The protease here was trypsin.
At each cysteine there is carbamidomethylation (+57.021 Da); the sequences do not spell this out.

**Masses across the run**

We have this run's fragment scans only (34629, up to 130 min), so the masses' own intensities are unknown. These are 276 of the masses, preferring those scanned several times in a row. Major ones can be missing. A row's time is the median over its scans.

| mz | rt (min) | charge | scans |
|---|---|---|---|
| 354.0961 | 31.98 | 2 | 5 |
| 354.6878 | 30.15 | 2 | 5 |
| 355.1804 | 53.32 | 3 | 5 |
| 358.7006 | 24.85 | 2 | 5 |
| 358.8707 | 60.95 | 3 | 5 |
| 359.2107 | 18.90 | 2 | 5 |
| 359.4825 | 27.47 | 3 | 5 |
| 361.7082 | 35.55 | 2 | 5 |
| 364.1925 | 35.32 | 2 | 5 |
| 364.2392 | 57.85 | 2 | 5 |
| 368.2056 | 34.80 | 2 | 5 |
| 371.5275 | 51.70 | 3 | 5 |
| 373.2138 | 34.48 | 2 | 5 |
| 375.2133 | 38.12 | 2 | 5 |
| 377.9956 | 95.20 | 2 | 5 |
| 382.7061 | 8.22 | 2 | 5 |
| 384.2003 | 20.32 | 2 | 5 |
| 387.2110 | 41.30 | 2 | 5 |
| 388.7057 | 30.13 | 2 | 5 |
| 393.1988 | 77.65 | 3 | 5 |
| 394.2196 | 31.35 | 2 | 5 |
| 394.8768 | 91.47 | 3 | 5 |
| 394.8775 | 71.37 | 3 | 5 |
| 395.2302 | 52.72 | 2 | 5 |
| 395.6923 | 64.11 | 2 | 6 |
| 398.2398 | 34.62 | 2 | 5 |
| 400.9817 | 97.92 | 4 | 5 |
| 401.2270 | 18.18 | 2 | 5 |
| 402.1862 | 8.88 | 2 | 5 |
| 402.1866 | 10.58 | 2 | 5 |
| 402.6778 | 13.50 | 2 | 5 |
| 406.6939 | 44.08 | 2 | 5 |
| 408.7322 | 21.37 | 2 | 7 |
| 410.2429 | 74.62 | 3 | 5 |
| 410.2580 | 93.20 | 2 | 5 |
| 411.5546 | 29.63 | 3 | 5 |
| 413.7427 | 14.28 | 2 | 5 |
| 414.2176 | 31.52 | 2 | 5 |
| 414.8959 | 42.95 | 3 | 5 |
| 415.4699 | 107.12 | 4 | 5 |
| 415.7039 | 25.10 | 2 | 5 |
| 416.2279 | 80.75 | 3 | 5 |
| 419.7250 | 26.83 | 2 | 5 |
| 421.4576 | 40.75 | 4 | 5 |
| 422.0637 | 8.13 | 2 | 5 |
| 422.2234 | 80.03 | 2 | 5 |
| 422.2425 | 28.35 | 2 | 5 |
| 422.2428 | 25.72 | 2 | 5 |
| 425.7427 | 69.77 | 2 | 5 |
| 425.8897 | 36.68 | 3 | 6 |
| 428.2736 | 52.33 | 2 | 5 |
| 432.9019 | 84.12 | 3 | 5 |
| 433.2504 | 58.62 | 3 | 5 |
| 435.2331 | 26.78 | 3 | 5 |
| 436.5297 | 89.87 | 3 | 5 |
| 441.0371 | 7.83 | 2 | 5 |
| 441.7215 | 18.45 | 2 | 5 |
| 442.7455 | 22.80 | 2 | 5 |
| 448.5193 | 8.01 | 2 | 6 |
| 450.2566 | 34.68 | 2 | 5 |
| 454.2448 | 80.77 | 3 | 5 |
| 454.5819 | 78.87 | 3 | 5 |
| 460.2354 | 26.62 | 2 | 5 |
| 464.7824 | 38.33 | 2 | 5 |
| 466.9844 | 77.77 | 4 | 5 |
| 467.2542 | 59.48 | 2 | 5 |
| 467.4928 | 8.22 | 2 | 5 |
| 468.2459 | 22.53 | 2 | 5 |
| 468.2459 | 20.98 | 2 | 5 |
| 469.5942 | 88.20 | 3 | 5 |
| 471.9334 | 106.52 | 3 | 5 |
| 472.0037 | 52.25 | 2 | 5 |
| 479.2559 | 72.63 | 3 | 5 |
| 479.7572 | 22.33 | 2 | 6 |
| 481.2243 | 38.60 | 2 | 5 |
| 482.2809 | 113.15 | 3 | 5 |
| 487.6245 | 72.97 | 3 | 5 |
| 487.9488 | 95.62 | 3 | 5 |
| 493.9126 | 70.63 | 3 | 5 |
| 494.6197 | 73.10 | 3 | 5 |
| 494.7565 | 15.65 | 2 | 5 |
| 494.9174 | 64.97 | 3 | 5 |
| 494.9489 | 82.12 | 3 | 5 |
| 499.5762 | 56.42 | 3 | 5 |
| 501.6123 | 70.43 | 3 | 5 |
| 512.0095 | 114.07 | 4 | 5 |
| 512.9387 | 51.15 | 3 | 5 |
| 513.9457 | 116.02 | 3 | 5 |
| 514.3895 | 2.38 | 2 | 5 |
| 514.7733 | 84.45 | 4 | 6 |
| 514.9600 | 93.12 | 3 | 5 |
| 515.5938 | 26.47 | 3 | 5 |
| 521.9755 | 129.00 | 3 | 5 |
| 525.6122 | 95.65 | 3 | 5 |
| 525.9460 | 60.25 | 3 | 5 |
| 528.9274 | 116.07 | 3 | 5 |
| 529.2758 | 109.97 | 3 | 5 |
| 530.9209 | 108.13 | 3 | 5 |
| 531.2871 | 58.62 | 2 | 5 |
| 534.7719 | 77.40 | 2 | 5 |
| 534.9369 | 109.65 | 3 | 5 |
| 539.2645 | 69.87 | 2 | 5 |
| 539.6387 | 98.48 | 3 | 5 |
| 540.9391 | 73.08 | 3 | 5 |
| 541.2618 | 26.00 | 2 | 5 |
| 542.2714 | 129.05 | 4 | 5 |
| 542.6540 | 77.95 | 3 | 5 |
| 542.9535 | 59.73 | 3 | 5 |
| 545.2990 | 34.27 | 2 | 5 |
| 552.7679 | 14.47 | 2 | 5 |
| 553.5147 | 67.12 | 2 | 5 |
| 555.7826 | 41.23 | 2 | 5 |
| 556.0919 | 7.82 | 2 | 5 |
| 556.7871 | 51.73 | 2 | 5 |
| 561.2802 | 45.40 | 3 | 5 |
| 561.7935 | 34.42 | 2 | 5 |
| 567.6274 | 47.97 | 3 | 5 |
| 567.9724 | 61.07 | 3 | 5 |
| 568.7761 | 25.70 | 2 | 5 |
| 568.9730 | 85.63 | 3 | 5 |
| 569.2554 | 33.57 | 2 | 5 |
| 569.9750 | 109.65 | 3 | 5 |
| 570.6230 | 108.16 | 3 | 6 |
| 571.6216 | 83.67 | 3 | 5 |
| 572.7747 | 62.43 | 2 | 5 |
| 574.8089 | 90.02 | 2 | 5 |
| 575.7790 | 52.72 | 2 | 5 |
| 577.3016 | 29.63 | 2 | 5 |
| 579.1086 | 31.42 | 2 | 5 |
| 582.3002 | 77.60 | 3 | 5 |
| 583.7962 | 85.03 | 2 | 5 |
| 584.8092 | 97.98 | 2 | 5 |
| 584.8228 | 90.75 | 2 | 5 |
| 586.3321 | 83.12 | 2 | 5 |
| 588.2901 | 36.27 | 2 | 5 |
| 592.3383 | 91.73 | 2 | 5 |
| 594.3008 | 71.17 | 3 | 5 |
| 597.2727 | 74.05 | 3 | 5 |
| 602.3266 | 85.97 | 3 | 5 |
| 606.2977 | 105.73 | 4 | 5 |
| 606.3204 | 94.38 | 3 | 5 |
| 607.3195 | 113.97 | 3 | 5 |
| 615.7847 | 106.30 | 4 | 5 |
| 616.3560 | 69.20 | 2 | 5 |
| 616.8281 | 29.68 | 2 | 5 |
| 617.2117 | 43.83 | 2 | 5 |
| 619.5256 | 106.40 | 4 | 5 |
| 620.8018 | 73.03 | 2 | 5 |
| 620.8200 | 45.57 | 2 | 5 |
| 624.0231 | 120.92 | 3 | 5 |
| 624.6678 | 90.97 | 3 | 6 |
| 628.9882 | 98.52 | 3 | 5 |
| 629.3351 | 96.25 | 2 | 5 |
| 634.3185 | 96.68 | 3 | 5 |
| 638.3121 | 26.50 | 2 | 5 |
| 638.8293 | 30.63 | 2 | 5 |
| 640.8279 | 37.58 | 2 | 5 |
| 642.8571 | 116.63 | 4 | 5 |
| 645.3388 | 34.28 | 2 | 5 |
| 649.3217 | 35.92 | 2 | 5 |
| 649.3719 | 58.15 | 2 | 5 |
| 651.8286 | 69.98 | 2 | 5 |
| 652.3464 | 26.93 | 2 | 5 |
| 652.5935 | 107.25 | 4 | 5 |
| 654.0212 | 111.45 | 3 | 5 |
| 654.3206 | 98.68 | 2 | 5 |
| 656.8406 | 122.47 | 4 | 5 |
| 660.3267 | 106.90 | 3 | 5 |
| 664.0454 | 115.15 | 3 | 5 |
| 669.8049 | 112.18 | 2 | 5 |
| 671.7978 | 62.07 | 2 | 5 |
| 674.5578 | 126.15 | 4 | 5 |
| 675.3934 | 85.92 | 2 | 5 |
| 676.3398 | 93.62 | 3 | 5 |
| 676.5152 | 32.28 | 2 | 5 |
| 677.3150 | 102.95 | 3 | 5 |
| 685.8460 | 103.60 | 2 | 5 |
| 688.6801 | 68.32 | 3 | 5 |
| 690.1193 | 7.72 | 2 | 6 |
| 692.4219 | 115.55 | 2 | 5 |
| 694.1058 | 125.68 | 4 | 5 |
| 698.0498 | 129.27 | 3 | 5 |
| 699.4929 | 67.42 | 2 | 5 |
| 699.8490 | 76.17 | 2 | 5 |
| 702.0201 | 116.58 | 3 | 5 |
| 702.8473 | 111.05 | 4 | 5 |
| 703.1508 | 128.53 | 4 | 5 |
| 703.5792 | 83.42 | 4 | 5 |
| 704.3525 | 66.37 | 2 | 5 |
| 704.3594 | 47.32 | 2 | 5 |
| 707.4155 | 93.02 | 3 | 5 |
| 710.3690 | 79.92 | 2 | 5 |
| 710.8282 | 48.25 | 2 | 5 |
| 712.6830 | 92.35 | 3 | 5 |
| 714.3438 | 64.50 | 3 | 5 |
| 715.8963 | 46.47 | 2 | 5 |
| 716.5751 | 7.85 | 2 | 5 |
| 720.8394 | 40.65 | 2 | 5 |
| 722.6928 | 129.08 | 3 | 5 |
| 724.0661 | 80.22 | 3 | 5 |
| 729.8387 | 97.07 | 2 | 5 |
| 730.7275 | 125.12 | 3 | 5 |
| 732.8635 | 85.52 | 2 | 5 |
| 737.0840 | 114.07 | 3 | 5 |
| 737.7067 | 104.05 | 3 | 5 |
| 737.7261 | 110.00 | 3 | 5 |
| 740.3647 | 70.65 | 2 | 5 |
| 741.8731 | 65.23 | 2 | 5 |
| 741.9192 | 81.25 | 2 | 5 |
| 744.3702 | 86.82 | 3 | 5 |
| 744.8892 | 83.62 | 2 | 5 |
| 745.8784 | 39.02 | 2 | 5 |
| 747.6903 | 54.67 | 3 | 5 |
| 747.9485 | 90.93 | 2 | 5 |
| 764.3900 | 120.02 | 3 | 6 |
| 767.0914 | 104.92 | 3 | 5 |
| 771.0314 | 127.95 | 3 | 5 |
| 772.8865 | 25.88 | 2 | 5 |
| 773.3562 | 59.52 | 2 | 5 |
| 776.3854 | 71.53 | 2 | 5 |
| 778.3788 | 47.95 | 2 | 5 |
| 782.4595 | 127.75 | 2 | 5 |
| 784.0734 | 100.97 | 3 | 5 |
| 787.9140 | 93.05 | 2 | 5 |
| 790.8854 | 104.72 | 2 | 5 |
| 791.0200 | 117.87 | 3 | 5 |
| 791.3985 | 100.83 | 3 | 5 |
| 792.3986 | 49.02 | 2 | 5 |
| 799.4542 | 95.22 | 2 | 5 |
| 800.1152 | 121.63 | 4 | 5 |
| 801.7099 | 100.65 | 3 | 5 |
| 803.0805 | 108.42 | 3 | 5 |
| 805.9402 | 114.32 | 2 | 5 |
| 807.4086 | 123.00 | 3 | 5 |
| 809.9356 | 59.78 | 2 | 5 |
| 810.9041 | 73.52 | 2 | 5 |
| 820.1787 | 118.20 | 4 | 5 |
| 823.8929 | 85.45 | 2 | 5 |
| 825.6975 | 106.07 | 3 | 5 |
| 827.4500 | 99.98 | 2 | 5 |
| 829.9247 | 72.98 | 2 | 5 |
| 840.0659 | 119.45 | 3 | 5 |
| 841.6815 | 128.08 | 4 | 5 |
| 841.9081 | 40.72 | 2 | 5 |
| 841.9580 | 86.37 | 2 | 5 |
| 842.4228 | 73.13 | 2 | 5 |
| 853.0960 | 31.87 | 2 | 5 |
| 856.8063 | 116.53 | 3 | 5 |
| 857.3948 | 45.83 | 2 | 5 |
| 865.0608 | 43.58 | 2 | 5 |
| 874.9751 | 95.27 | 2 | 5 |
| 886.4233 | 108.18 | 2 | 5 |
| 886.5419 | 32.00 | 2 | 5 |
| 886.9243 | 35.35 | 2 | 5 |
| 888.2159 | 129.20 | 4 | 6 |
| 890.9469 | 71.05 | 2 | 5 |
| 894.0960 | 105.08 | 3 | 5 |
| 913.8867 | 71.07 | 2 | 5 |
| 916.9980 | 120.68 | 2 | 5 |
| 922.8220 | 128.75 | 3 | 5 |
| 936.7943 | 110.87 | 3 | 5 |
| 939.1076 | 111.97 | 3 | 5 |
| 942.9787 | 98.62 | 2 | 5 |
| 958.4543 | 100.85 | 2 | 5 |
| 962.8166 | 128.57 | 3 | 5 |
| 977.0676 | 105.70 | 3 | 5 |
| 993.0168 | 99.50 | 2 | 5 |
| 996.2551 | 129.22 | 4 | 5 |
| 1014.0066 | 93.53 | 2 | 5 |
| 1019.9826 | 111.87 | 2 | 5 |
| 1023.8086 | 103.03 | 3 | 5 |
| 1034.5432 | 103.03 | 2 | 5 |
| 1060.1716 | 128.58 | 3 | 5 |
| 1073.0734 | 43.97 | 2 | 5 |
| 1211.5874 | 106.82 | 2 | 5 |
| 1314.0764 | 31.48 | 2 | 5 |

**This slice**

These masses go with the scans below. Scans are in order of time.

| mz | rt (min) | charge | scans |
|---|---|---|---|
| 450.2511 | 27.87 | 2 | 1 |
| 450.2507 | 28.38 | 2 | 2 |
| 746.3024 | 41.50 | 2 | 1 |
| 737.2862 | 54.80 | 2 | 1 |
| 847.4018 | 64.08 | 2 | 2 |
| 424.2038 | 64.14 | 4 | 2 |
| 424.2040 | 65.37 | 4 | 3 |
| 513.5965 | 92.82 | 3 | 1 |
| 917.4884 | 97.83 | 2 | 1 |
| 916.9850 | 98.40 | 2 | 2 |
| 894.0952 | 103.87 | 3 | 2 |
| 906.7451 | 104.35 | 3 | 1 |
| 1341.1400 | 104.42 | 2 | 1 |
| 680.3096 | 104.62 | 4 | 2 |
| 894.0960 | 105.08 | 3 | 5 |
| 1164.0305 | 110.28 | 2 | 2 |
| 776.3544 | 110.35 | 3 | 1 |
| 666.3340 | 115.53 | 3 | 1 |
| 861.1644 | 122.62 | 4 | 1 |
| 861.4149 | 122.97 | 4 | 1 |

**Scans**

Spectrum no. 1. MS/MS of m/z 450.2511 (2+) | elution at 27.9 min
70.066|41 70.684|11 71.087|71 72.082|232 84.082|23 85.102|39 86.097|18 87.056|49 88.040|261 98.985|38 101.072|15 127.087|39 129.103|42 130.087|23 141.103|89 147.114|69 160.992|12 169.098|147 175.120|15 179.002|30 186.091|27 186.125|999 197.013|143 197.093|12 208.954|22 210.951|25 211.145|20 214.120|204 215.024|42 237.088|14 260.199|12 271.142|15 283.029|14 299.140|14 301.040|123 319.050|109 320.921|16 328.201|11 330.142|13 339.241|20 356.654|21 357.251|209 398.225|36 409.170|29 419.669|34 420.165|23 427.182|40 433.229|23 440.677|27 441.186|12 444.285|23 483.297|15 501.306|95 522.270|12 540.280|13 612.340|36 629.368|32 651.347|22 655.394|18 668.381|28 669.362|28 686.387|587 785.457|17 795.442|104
Plausible peptides:
1) NVGQGSPLK, 99%
Peak identities:
70.066	imm(P)
72.082	imm(V)
84.082	imm(K-NH3)
86.097	imm(L/I)
87.056	a1
101.072	imm(Q)
129.103	y1-H2O
130.087	y1-NH3
147.114	y1
186.091	int(GQ)
186.125	a2
197.093	b2-NH3
211.145	int(PL)
214.120	b2
260.199	y2
271.142	b3
330.142	int(GQGS)
339.241	y3-H2O
357.251	y3
444.285	y4
483.297	y5-H2O
501.306	y5
612.340	y6-NH3
629.368	y6
668.381	y7-H2O
669.362	y7-NH3
686.387	y7
785.457	y8

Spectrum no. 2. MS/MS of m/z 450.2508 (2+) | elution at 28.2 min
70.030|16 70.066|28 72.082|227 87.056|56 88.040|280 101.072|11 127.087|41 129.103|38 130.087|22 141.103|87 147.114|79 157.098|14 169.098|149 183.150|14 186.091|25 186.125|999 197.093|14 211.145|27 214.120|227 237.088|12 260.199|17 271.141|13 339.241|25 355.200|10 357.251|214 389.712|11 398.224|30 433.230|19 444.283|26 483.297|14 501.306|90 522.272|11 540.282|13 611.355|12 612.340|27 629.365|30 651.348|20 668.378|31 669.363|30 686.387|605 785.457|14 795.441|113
The same precursor as scan 1 and at about the same time. Shared peaks include scan 1's y1, y2, y3, y4, y5, y6, y7 and y8.
Plausible peptides:
1) NVGQGSPLK, 99%
Peak identities:
70.066	imm(P)
72.082	imm(V)
87.056	a1
101.072	imm(Q)
129.103	y1-H2O
130.087	y1-NH3
147.114	y1
157.098	int(VG)
183.150	int(PL-CO)
186.125	a2
197.093	b2-NH3
211.145	int(PL)
214.120	b2
260.199	y2
271.141	b3
339.241	y3-H2O
355.200	int(GSPL)
357.251	y3
444.283	y4
483.297	y5-H2O
501.306	y5
611.355	y6-H2O
612.340	y6-NH3
629.365	y6
668.378	y7-H2O
669.363	y7-NH3
686.387	y7
785.457	y8

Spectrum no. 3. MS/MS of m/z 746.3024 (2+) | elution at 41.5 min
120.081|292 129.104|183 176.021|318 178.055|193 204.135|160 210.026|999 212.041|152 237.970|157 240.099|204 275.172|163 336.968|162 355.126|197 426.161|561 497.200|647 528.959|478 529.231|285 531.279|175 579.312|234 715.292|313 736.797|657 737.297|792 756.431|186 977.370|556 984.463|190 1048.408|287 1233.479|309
Plausible peptides:
1) QEGGAAMMADCHGR via the M+1 peak, 90%
Peak identities:
240.099	b2-H2O
355.126	b4-NH3
426.161	b5-NH3
497.200	b6-NH3
529.231	y4
715.292	y6
736.797	precursor-H2O^2
737.297	precursor-H2O^2 isotope
977.370	y8
1048.408	y9
1233.479	y12

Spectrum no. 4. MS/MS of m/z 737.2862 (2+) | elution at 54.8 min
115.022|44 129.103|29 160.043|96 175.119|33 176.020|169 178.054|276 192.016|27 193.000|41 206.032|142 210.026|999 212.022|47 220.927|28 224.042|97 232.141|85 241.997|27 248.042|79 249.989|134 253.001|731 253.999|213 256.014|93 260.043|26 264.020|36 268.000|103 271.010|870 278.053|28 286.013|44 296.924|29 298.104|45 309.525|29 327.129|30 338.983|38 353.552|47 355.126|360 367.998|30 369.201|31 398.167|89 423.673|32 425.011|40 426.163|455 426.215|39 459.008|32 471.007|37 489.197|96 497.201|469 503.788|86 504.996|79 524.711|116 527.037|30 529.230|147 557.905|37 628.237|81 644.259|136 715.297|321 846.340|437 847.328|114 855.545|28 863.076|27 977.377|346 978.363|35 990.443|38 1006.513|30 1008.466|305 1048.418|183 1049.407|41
Plausible peptides:
1) (pyro)-QEGGAAMMADCHGR, 99%
Peak identities:
175.119	y1
232.141	y2
298.104	b3
327.129	a4
355.126	b4
369.201	y3
398.167	a5
423.673	y7^2
426.163	b5
489.197	y8^2
497.201	b6
524.711	y9^2
529.230	y4
628.237	b7
644.259	y5
715.297	y6
846.340	y7
977.377	y8
1048.418	y9

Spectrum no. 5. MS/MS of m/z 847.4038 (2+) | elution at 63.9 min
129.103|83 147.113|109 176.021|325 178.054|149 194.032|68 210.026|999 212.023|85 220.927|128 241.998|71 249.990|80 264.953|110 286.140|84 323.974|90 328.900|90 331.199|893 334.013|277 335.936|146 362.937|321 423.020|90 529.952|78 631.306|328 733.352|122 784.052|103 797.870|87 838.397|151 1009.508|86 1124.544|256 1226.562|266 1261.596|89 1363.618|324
Plausible peptides:
1) VEGFHDNALNEHPSK, 99%
Peak identities:
129.103	y1-H2O
147.113	y1
286.140	b3
331.199	y3
631.306	y11^2
733.352	y13^2
797.870	y14^2
838.397	precursor-H2O^2
1009.508	y9
1124.544	y10
1226.562	b11
1261.596	y11
1363.618	b12

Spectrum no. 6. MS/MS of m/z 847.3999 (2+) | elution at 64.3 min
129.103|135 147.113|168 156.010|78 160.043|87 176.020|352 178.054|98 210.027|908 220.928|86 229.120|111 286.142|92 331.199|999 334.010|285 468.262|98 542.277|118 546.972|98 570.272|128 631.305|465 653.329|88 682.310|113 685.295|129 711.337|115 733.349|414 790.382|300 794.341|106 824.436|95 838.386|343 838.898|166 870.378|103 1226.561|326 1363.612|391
The same precursor as scan 5 and at about the same time. Recurring here: scan 5's b3, b11, b12, y1, y3, y11^2 and y13^2.
Plausible peptides:
1) VEGFHDNALNEHPSK, 99%
Peak identities:
129.103	y1-H2O
147.113	y1
229.120	b2
286.142	b3
331.199	y3
468.262	y4
542.277	a5
570.272	b5
631.305	y11^2
682.310	b12^2
685.295	b6
733.349	y13^2
824.436	y7
838.898	precursor-NH3^2
870.378	b8
1226.561	b11
1363.612	b12

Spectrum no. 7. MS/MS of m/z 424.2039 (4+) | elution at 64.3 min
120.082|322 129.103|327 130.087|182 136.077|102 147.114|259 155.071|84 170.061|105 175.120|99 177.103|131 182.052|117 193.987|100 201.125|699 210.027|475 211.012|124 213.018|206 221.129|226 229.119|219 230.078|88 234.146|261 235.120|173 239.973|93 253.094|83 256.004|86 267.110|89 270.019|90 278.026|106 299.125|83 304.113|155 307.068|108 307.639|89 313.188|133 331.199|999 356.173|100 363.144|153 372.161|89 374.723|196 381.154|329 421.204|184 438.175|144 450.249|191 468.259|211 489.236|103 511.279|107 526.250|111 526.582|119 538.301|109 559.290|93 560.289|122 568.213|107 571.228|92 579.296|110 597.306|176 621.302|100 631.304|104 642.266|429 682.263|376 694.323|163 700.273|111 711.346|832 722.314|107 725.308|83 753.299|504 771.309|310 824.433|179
The same neutral mass as scan 6, in a different charge state and at about the same time. The peaks in common include that scan's b2, y1, y3, y4, y7 and y11^2.
Plausible peptides:
1) VEGFHDNALNEHPSK, 99%
Peak identities:
120.082	imm(F)
129.103	y1-H2O
130.087	y1-NH3
147.114	y1
201.125	a2
229.119	b2
230.078	int(DN)
234.146	y2
235.120	int(HP)
253.094	int(HD)
267.110	int(EH)
313.188	y3-H2O
331.199	y3
356.173	y6^2
363.144	int(NEH-H2O)
381.154	int(NEH)
421.204	y11^3
438.175	int(HDNA)
450.249	y4-H2O
468.259	y4
489.236	y13^3
579.296	y5-H2O
597.306	y5
631.304	y11^2
694.323	y6-NH3
711.346	y6
824.433	y7

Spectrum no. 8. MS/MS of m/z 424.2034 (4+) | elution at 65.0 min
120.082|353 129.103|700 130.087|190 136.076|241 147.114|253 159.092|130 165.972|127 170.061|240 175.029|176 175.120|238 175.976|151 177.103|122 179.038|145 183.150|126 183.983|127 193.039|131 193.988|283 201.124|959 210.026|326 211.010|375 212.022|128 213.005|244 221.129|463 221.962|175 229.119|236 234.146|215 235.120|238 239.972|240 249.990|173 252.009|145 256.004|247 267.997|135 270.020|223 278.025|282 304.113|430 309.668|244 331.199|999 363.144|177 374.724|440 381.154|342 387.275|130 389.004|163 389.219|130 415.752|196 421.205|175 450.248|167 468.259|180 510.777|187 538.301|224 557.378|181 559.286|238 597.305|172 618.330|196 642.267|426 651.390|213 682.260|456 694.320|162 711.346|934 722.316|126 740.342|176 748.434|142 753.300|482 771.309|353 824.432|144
Same neutral mass as scan 6, in a different charge state. Shared peaks include scan 6's b2, y1, y3, y4 and y7.
Plausible peptides:
1) VEGFHDNALNEHPSK, 99%
Peak identities:
120.082	imm(F)
129.103	y1-H2O
130.087	y1-NH3
147.114	y1
201.124	a2
229.119	b2
234.146	y2
331.199	y3
363.144	int(NEH-H2O)
381.154	int(NEH)
421.205	y11^3
450.248	y4-H2O
468.259	y4
597.305	y5
694.320	y6-NH3
711.346	y6
722.316	b13-NH3^2
824.432	y7

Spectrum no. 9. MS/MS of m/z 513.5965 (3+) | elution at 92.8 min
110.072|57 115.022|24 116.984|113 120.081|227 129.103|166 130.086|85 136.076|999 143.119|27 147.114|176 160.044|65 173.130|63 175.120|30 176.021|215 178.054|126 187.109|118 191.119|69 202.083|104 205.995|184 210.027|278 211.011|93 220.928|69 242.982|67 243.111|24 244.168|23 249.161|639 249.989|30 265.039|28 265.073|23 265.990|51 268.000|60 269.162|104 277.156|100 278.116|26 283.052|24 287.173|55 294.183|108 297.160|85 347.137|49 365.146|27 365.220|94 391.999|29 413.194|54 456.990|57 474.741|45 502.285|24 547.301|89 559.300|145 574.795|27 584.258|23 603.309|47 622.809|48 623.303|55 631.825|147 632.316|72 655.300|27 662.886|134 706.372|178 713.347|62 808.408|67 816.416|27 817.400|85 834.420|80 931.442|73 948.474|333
Plausible peptides:
1) LYGGSINQFGHAFK, 99%
Peak identities:
110.072	imm(H)
120.081	imm(F)
129.103	y1-H2O
130.086	y1-NH3
136.076	imm(Y)
147.114	y1
202.083	int(GGS)
243.111	int(NQ)
249.161	a2
277.156	b2
278.116	int(YGG)
294.183	y2
365.146	int(YGGS)
365.220	y3
413.194	int(FGHA)
474.741	y8^2
502.285	y4
559.300	y5
574.795	y10^2
603.309	y11^2
622.809	y12-H2O^2
623.303	b12^2
631.825	y12^2
706.372	y6
713.347	y13^2
817.400	y7-NH3
834.420	y7
931.442	y8-NH3
948.474	y8

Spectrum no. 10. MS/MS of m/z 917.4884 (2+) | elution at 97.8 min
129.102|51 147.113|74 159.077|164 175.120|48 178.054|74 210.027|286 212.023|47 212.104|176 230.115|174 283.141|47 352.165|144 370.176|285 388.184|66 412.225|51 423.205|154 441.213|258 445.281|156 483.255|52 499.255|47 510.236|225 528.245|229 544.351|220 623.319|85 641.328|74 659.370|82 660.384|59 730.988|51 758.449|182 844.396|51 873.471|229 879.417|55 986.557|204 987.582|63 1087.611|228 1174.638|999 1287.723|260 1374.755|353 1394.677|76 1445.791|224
Plausible peptides:
1) SAAGTASISTIDVDVNALK via the M+1 peak, 99%
Peak identities:
129.102	y1-H2O
147.113	y1
159.077	b2
212.104	b3-H2O
230.115	b3
370.176	b5-H2O
388.184	b5
441.213	b6-H2O
445.281	y4
528.245	b7-H2O
544.351	y5
641.328	b8-H2O
659.370	y6
758.449	y7
873.471	y8
986.557	y9
1087.611	y10
1174.638	y11
1287.723	y12
1374.755	y13
1445.791	y14

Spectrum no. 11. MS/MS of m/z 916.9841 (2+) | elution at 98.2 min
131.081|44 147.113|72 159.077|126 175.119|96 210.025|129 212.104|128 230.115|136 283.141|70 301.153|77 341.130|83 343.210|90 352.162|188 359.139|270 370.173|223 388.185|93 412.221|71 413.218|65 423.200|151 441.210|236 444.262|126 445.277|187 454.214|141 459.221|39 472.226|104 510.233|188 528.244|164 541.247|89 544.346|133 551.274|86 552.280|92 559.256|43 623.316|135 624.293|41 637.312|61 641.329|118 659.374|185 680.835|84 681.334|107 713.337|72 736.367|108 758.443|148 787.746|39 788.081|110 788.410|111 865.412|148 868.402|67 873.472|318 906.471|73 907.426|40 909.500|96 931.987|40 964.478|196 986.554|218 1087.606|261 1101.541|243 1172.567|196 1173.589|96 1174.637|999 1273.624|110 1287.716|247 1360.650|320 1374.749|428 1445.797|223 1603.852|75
Plausible peptides:
1) SAAGTASISTIDVDVNALK, 99%
Peak identities:
131.081	a2
147.113	y1
159.077	b2
212.104	b3-H2O
230.115	b3
301.153	int(AAGT)
370.173	b5-H2O
388.185	b5
441.210	b6-H2O
445.277	y4
459.221	b6
528.244	b7-H2O
544.346	y5
641.329	b8-H2O
659.374	y6
758.443	y7
873.472	y8
986.554	y9
1087.606	y10
1174.637	y11
1287.716	y12
1374.749	y13
1445.797	y14
1603.852	y16

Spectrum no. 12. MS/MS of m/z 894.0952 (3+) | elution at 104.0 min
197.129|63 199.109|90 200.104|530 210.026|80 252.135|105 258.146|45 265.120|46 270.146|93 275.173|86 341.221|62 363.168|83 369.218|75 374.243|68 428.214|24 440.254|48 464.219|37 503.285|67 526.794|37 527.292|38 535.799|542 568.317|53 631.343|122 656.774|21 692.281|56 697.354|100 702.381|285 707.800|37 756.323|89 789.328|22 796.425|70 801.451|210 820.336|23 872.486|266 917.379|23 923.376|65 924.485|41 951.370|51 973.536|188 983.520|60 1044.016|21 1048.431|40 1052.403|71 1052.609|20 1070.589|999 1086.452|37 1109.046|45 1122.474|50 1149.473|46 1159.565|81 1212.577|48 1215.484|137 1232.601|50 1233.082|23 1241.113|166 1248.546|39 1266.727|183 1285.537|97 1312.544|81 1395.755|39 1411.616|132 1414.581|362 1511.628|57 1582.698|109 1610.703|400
Plausible peptides:
1) AQYTMQFDHYEPVPTAVAQEVQK, 99%
Peak identities:
197.129	int(PV)
199.109	int(PT)
200.104	b2
252.135	int(PTA-H2O)
258.146	y2-NH3
265.120	int(YT)
270.146	int(PTA)
275.173	y2
363.168	b3
369.218	int(VPTA)
374.243	y3
428.214	int(VAQE)
440.254	int(PTAVA)
464.219	b4
503.285	y4
526.794	y10-H2O^2
527.292	y10-H2O^2 isotope
535.799	y10^2
631.343	y5
702.381	y6
707.800	b11^2
756.323	b12^2
801.451	y7
872.486	y8
973.536	y9
1070.589	y10
1109.046	y19^2
1122.474	b9
1159.565	y20^2
1285.537	b10
1395.755	y13
1414.581	b11
1511.628	b12
1582.698	a13
1610.703	b13

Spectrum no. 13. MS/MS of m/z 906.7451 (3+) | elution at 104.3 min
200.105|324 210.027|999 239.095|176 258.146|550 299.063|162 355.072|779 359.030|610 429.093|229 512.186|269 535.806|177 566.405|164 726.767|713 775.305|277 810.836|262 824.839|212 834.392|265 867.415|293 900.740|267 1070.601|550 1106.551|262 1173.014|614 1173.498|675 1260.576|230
Plausible peptides:
1) AQYTMQFDHYEPVPTAVAQEVQK with a calcium ion in place of two protons (+37.947 Da) (unlocalised), 40%
2) other, 60%
Peak identities:
200.105	b2
258.146	y2-NH3
535.806	y10^2
726.767	b11^2
775.305	b12^2
824.839	b13^2
900.740	precursor-H2O^3
1070.601	y10
1173.014	b20^2

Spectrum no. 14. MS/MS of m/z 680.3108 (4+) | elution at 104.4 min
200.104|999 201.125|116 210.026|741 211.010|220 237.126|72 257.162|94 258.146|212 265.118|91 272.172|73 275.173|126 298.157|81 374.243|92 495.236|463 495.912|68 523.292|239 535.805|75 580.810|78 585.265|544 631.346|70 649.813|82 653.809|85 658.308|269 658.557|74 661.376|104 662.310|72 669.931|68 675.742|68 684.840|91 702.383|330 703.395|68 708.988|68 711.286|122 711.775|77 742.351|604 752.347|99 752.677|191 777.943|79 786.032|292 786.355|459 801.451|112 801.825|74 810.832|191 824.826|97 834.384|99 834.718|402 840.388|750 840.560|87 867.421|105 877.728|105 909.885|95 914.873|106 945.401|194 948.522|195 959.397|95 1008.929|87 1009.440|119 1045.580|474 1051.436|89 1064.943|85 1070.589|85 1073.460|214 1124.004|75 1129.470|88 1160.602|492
Plausible peptides:
1) AQYTMQFDHYEPVPTAVAQEVQK, carrying a calcium ion in place of two protons (+37.947 Da) at an undetermined site, 40%
2) other, 60%
Peak identities:
200.104	b2
257.162	y2-H2O
258.146	y2-NH3
275.173	y2
374.243	y3
535.805	y10^2
631.346	y5
702.383	y6
752.347	y19^3
752.677	y19^3 isotope
786.032	y20^3
801.451	y7
824.826	b13^2
840.388	y21^3
867.421	y15^2
914.873	b15-H2O^2
959.397	b16^2
1008.929	b17^2
1070.589	y10

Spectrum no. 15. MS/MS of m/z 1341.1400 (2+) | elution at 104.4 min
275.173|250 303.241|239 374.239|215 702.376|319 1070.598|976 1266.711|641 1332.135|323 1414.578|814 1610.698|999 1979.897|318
Plausible peptides:
1) AQYTMQFDHYEPVPTAVAQEVQK via the M+1 peak, 60%
2) other, 40%
Peak identities:
275.173	y2
374.239	y3
702.376	y6
1070.598	y10
1266.711	y12
1332.135	precursor-NH3^2
1414.578	b11
1610.698	b13

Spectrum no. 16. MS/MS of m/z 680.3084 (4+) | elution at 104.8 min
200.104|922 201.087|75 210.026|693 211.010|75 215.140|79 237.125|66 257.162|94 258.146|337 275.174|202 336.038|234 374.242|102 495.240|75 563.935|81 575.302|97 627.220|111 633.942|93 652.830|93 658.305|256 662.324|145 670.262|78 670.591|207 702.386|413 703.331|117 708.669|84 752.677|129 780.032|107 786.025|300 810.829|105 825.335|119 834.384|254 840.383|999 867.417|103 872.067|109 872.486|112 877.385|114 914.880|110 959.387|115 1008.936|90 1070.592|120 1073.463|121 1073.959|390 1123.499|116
Plausible peptides:
1) AQYTMQFDHYEPVPTAVAQEVQK with a calcium ion in place of two protons (+37.947 Da); the site is not settled, 40%
2) other, 60%
Peak identities:
200.104	b2
257.162	y2-H2O
258.146	y2-NH3
275.174	y2
374.242	y3
702.386	y6
708.669	y18^3
786.025	y20^3
840.383	y21^3
867.417	y15^2
872.486	y8
914.880	b15-H2O^2
959.387	b16^2
1008.936	b17^2
1070.592	y10

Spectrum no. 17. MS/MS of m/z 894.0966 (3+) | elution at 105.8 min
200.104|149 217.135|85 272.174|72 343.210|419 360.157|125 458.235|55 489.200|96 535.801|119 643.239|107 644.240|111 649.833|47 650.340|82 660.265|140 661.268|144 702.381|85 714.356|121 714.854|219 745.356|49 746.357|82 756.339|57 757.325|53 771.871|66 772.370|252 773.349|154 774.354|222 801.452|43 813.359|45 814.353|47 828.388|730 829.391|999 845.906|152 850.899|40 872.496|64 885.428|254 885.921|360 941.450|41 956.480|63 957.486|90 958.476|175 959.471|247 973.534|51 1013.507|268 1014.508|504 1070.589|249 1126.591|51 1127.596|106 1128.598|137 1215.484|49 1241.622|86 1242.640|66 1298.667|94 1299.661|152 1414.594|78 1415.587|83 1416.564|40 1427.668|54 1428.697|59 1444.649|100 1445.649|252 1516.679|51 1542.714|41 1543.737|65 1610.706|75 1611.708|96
The same precursor as scan 12, but 2 min later. Recurring here: that scan's b11, b13, y6, y7, y8, y9, y10 and y10^2.
Plausible peptides:
1) AQYTMQFDHYEPVPTAVAQEVQK, 90%
Peak identities:
200.104	b2
535.801	y10^2
702.381	y6
801.452	y7
872.496	y8
973.534	y9
1070.589	y10
1414.594	b11
1415.587	b11 isotope
1610.706	b13
1611.708	b13 isotope

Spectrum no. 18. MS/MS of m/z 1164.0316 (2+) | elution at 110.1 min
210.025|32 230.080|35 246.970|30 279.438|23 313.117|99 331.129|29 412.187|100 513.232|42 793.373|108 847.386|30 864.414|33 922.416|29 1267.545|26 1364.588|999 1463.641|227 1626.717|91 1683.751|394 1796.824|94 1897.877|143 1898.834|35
Plausible peptides:
1) NDTVTLGYVPSEEEPFMNER, 99%
Peak identities:
230.080	b2
313.117	b3-H2O
331.129	b3
412.187	b4-H2O
513.232	b5-H2O
793.373	y6
847.386	b8-NH3
864.414	b8
922.416	y7
1267.545	y10
1364.588	y11
1463.641	y12
1626.717	y13
1683.751	y14
1796.824	y15
1897.877	y16

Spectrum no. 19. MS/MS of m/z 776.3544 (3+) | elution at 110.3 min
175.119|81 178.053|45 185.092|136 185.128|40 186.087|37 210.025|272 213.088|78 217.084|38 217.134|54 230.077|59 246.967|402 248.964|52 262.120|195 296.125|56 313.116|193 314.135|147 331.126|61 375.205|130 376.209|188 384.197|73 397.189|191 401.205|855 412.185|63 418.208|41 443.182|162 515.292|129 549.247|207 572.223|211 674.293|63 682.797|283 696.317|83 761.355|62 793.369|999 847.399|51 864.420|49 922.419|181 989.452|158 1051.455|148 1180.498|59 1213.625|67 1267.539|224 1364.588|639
Same neutral mass as scan 18, in a different charge state and at about the same time. The peaks in common include scan 18's b2, b3, b8, y6, y7, y10 and y11.
Plausible peptides:
1) NDTVTLGYVPSEEEPFMNER, 99%
Peak identities:
175.119	y1
185.092	int(PS)
217.084	int(DT)
230.077	b2
296.125	int(PSE-H2O)
313.116	b3-H2O
314.135	int(PSE)
331.126	b3
397.189	y6^2
412.185	b4-H2O
418.208	y3
443.182	int(PSEE)
549.247	y4
572.223	int(PSEEE)
682.797	y11^2
696.317	y5
793.369	y6
864.420	b8
922.419	y7
1051.455	y8
1180.498	y9
1267.539	y10
1364.588	y11

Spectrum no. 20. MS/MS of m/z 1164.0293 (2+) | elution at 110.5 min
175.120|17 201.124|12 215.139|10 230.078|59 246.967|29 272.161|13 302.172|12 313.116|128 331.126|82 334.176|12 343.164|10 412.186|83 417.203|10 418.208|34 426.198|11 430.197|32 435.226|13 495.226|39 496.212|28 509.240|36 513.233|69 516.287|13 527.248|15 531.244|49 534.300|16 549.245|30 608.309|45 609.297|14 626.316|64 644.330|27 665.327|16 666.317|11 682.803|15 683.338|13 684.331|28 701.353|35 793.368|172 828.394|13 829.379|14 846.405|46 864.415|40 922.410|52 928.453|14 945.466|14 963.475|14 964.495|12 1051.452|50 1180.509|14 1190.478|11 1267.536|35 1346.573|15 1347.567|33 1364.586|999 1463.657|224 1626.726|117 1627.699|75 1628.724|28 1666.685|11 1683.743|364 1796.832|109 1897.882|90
The same neutral mass as scan 19, in a different charge state and at about the same time. Recurring here: that scan's y4, y6, y7, y8, y9, y10, y11 and y11^2.
Plausible peptides:
1) NDTVTLGYVPSEEEPFMNER, 99%
Peak identities:
175.120	y1
201.124	int(TV)
215.139	int(TL)
230.078	b2
272.161	int(TLG)
302.172	int(TVT)
313.116	b3-H2O
331.126	b3
334.176	int(LGY)
412.186	b4-H2O
417.203	int(DTVT)
418.208	y3
430.197	b4
435.226	int(TLGY)
513.233	b5-H2O
531.244	b5
549.245	y4
626.316	b6-H2O
644.330	b6
682.803	y11^2
683.338	b7-H2O
684.331	b7-NH3
701.353	b7
793.368	y6
846.405	b8-H2O
864.415	b8
922.410	y7
945.466	b9-H2O
963.475	b9
1051.452	y8
1180.509	y9
1267.536	y10
1346.573	y11-H2O
1347.567	y11-NH3
1364.586	y11
1463.657	y12
1626.726	y13
1683.743	y14
1796.832	y15
1897.882	y16

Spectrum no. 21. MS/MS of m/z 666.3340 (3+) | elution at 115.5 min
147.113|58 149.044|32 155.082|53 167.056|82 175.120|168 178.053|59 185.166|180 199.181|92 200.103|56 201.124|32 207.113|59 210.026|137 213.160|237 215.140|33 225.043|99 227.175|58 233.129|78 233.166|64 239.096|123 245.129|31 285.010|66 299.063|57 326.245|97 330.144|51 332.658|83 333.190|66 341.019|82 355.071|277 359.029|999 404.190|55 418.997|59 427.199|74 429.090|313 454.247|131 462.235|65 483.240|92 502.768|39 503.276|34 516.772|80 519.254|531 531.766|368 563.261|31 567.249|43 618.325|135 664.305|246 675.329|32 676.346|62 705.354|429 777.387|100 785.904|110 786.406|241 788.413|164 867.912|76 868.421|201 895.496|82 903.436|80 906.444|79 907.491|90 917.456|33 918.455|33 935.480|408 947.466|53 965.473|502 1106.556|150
Plausible peptides:
1) FLLHYNFPPYSVGETGR, 99%
Peak identities:
175.120	y1
233.166	a2
333.190	y3
462.235	y4
483.240	y9^2
516.772	b8^2
519.254	y5
531.766	y10^2
618.325	y6
705.354	y7
788.413	b6
868.421	y8
903.436	b16-NH3^2
907.491	a7
918.455	b7-NH3
935.480	b7
947.466	y9-H2O
965.473	y9

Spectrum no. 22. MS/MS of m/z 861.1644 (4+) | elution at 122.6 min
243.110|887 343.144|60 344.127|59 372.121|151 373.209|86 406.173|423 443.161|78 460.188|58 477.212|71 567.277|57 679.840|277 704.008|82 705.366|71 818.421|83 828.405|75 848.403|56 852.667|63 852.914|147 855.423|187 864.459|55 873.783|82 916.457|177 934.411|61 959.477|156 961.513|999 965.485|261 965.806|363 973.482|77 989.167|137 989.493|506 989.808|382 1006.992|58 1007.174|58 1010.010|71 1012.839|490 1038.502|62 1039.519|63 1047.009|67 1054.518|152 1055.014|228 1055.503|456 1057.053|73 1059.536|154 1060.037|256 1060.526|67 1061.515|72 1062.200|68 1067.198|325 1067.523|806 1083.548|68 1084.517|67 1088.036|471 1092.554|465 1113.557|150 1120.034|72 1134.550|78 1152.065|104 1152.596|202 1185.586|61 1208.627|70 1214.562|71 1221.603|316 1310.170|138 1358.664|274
Plausible peptides:
1) NQYAAFESDLKGPASEVYLHEMPGGQFTNLK, 99%
Peak identities:
243.110	b2
343.144	int(MPGG)
406.173	b3
460.188	b4-NH3
477.212	b4
679.840	y12^2
864.459	y8
916.457	y25^3
961.513	y9
965.485	y26^3
989.167	y27^3
989.808	b27^3
1012.839	y28^3
1059.536	y19^2
1060.037	y19^2 isotope
1061.515	b29^3
1067.198	y29^3
1088.036	y20^2
1092.554	y10
1152.065	y21^2
1208.627	y22^2
1221.603	y11
1358.664	y12

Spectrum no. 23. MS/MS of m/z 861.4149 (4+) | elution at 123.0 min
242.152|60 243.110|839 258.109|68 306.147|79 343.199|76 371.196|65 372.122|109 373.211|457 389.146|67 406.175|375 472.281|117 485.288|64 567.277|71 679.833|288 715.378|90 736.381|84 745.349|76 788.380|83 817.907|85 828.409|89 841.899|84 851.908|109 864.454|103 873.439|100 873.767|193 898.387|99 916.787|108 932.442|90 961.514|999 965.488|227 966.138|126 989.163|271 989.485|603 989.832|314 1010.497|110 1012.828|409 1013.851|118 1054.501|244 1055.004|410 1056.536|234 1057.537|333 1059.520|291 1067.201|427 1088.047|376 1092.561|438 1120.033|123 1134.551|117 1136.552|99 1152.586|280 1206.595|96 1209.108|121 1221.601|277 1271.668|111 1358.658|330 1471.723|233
Plausible peptides:
1) NQYAAFESDLKGPASEVYLHEMPGGQFTNLK via the M+1 peak, 90%
Peak identities:
243.110	b2
306.147	int(YAA)
389.146	b3-NH3
406.175	b3
679.833	y12^2
736.381	y13^2
817.907	y14^2
864.454	y8
873.439	y24^3
873.767	y24^3 isotope
961.514	y9
965.488	y26^3
989.163	y27^3
1012.828	y28^3
1059.520	y19^2
1067.201	y29^3
1088.047	y20^2
1092.561	y10
1221.601	y11
1358.658	y12
1471.723	y13

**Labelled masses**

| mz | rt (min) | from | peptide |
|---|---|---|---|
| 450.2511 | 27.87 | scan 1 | NVGQGSPLK |
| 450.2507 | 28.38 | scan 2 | NVGQGSPLK |
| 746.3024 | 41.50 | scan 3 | QEGGAAMMADCHGR via the M+1 peak |
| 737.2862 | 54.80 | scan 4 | (pyro)-QEGGAAMMADCHGR |
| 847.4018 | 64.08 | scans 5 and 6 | VEGFHDNALNEHPSK |
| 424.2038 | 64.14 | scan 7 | VEGFHDNALNEHPSK |
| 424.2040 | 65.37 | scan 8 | VEGFHDNALNEHPSK |
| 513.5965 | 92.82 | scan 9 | LYGGSINQFGHAFK |
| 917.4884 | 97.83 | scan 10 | SAAGTASISTIDVDVNALK via the M+1 peak |
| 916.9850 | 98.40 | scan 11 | SAAGTASISTIDVDVNALK |
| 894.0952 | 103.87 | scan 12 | AQYTMQFDHYEPVPTAVAQEVQK |
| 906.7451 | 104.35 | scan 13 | AQYTMQFDHYEPVPTAVAQEVQK plus a calcium ion in place of two protons (+37.947 Da), site not determined (only a guess) |
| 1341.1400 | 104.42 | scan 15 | AQYTMQFDHYEPVPTAVAQEVQK via the M+1 peak (uncertain) |
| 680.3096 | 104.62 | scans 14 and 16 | AQYTMQFDHYEPVPTAVAQEVQK with a calcium ion in place of two protons (+37.947 Da); the site is not settled (only a guess) |
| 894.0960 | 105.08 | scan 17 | AQYTMQFDHYEPVPTAVAQEVQK |
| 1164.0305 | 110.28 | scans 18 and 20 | NDTVTLGYVPSEEEPFMNER |
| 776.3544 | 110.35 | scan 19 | NDTVTLGYVPSEEEPFMNER |
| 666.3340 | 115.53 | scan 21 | FLLHYNFPPYSVGETGR |
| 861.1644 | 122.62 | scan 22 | NQYAAFESDLKGPASEVYLHEMPGGQFTNLK |
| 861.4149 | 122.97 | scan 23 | NQYAAFESDLKGPASEVYLHEMPGGQFTNLK via the M+1 peak |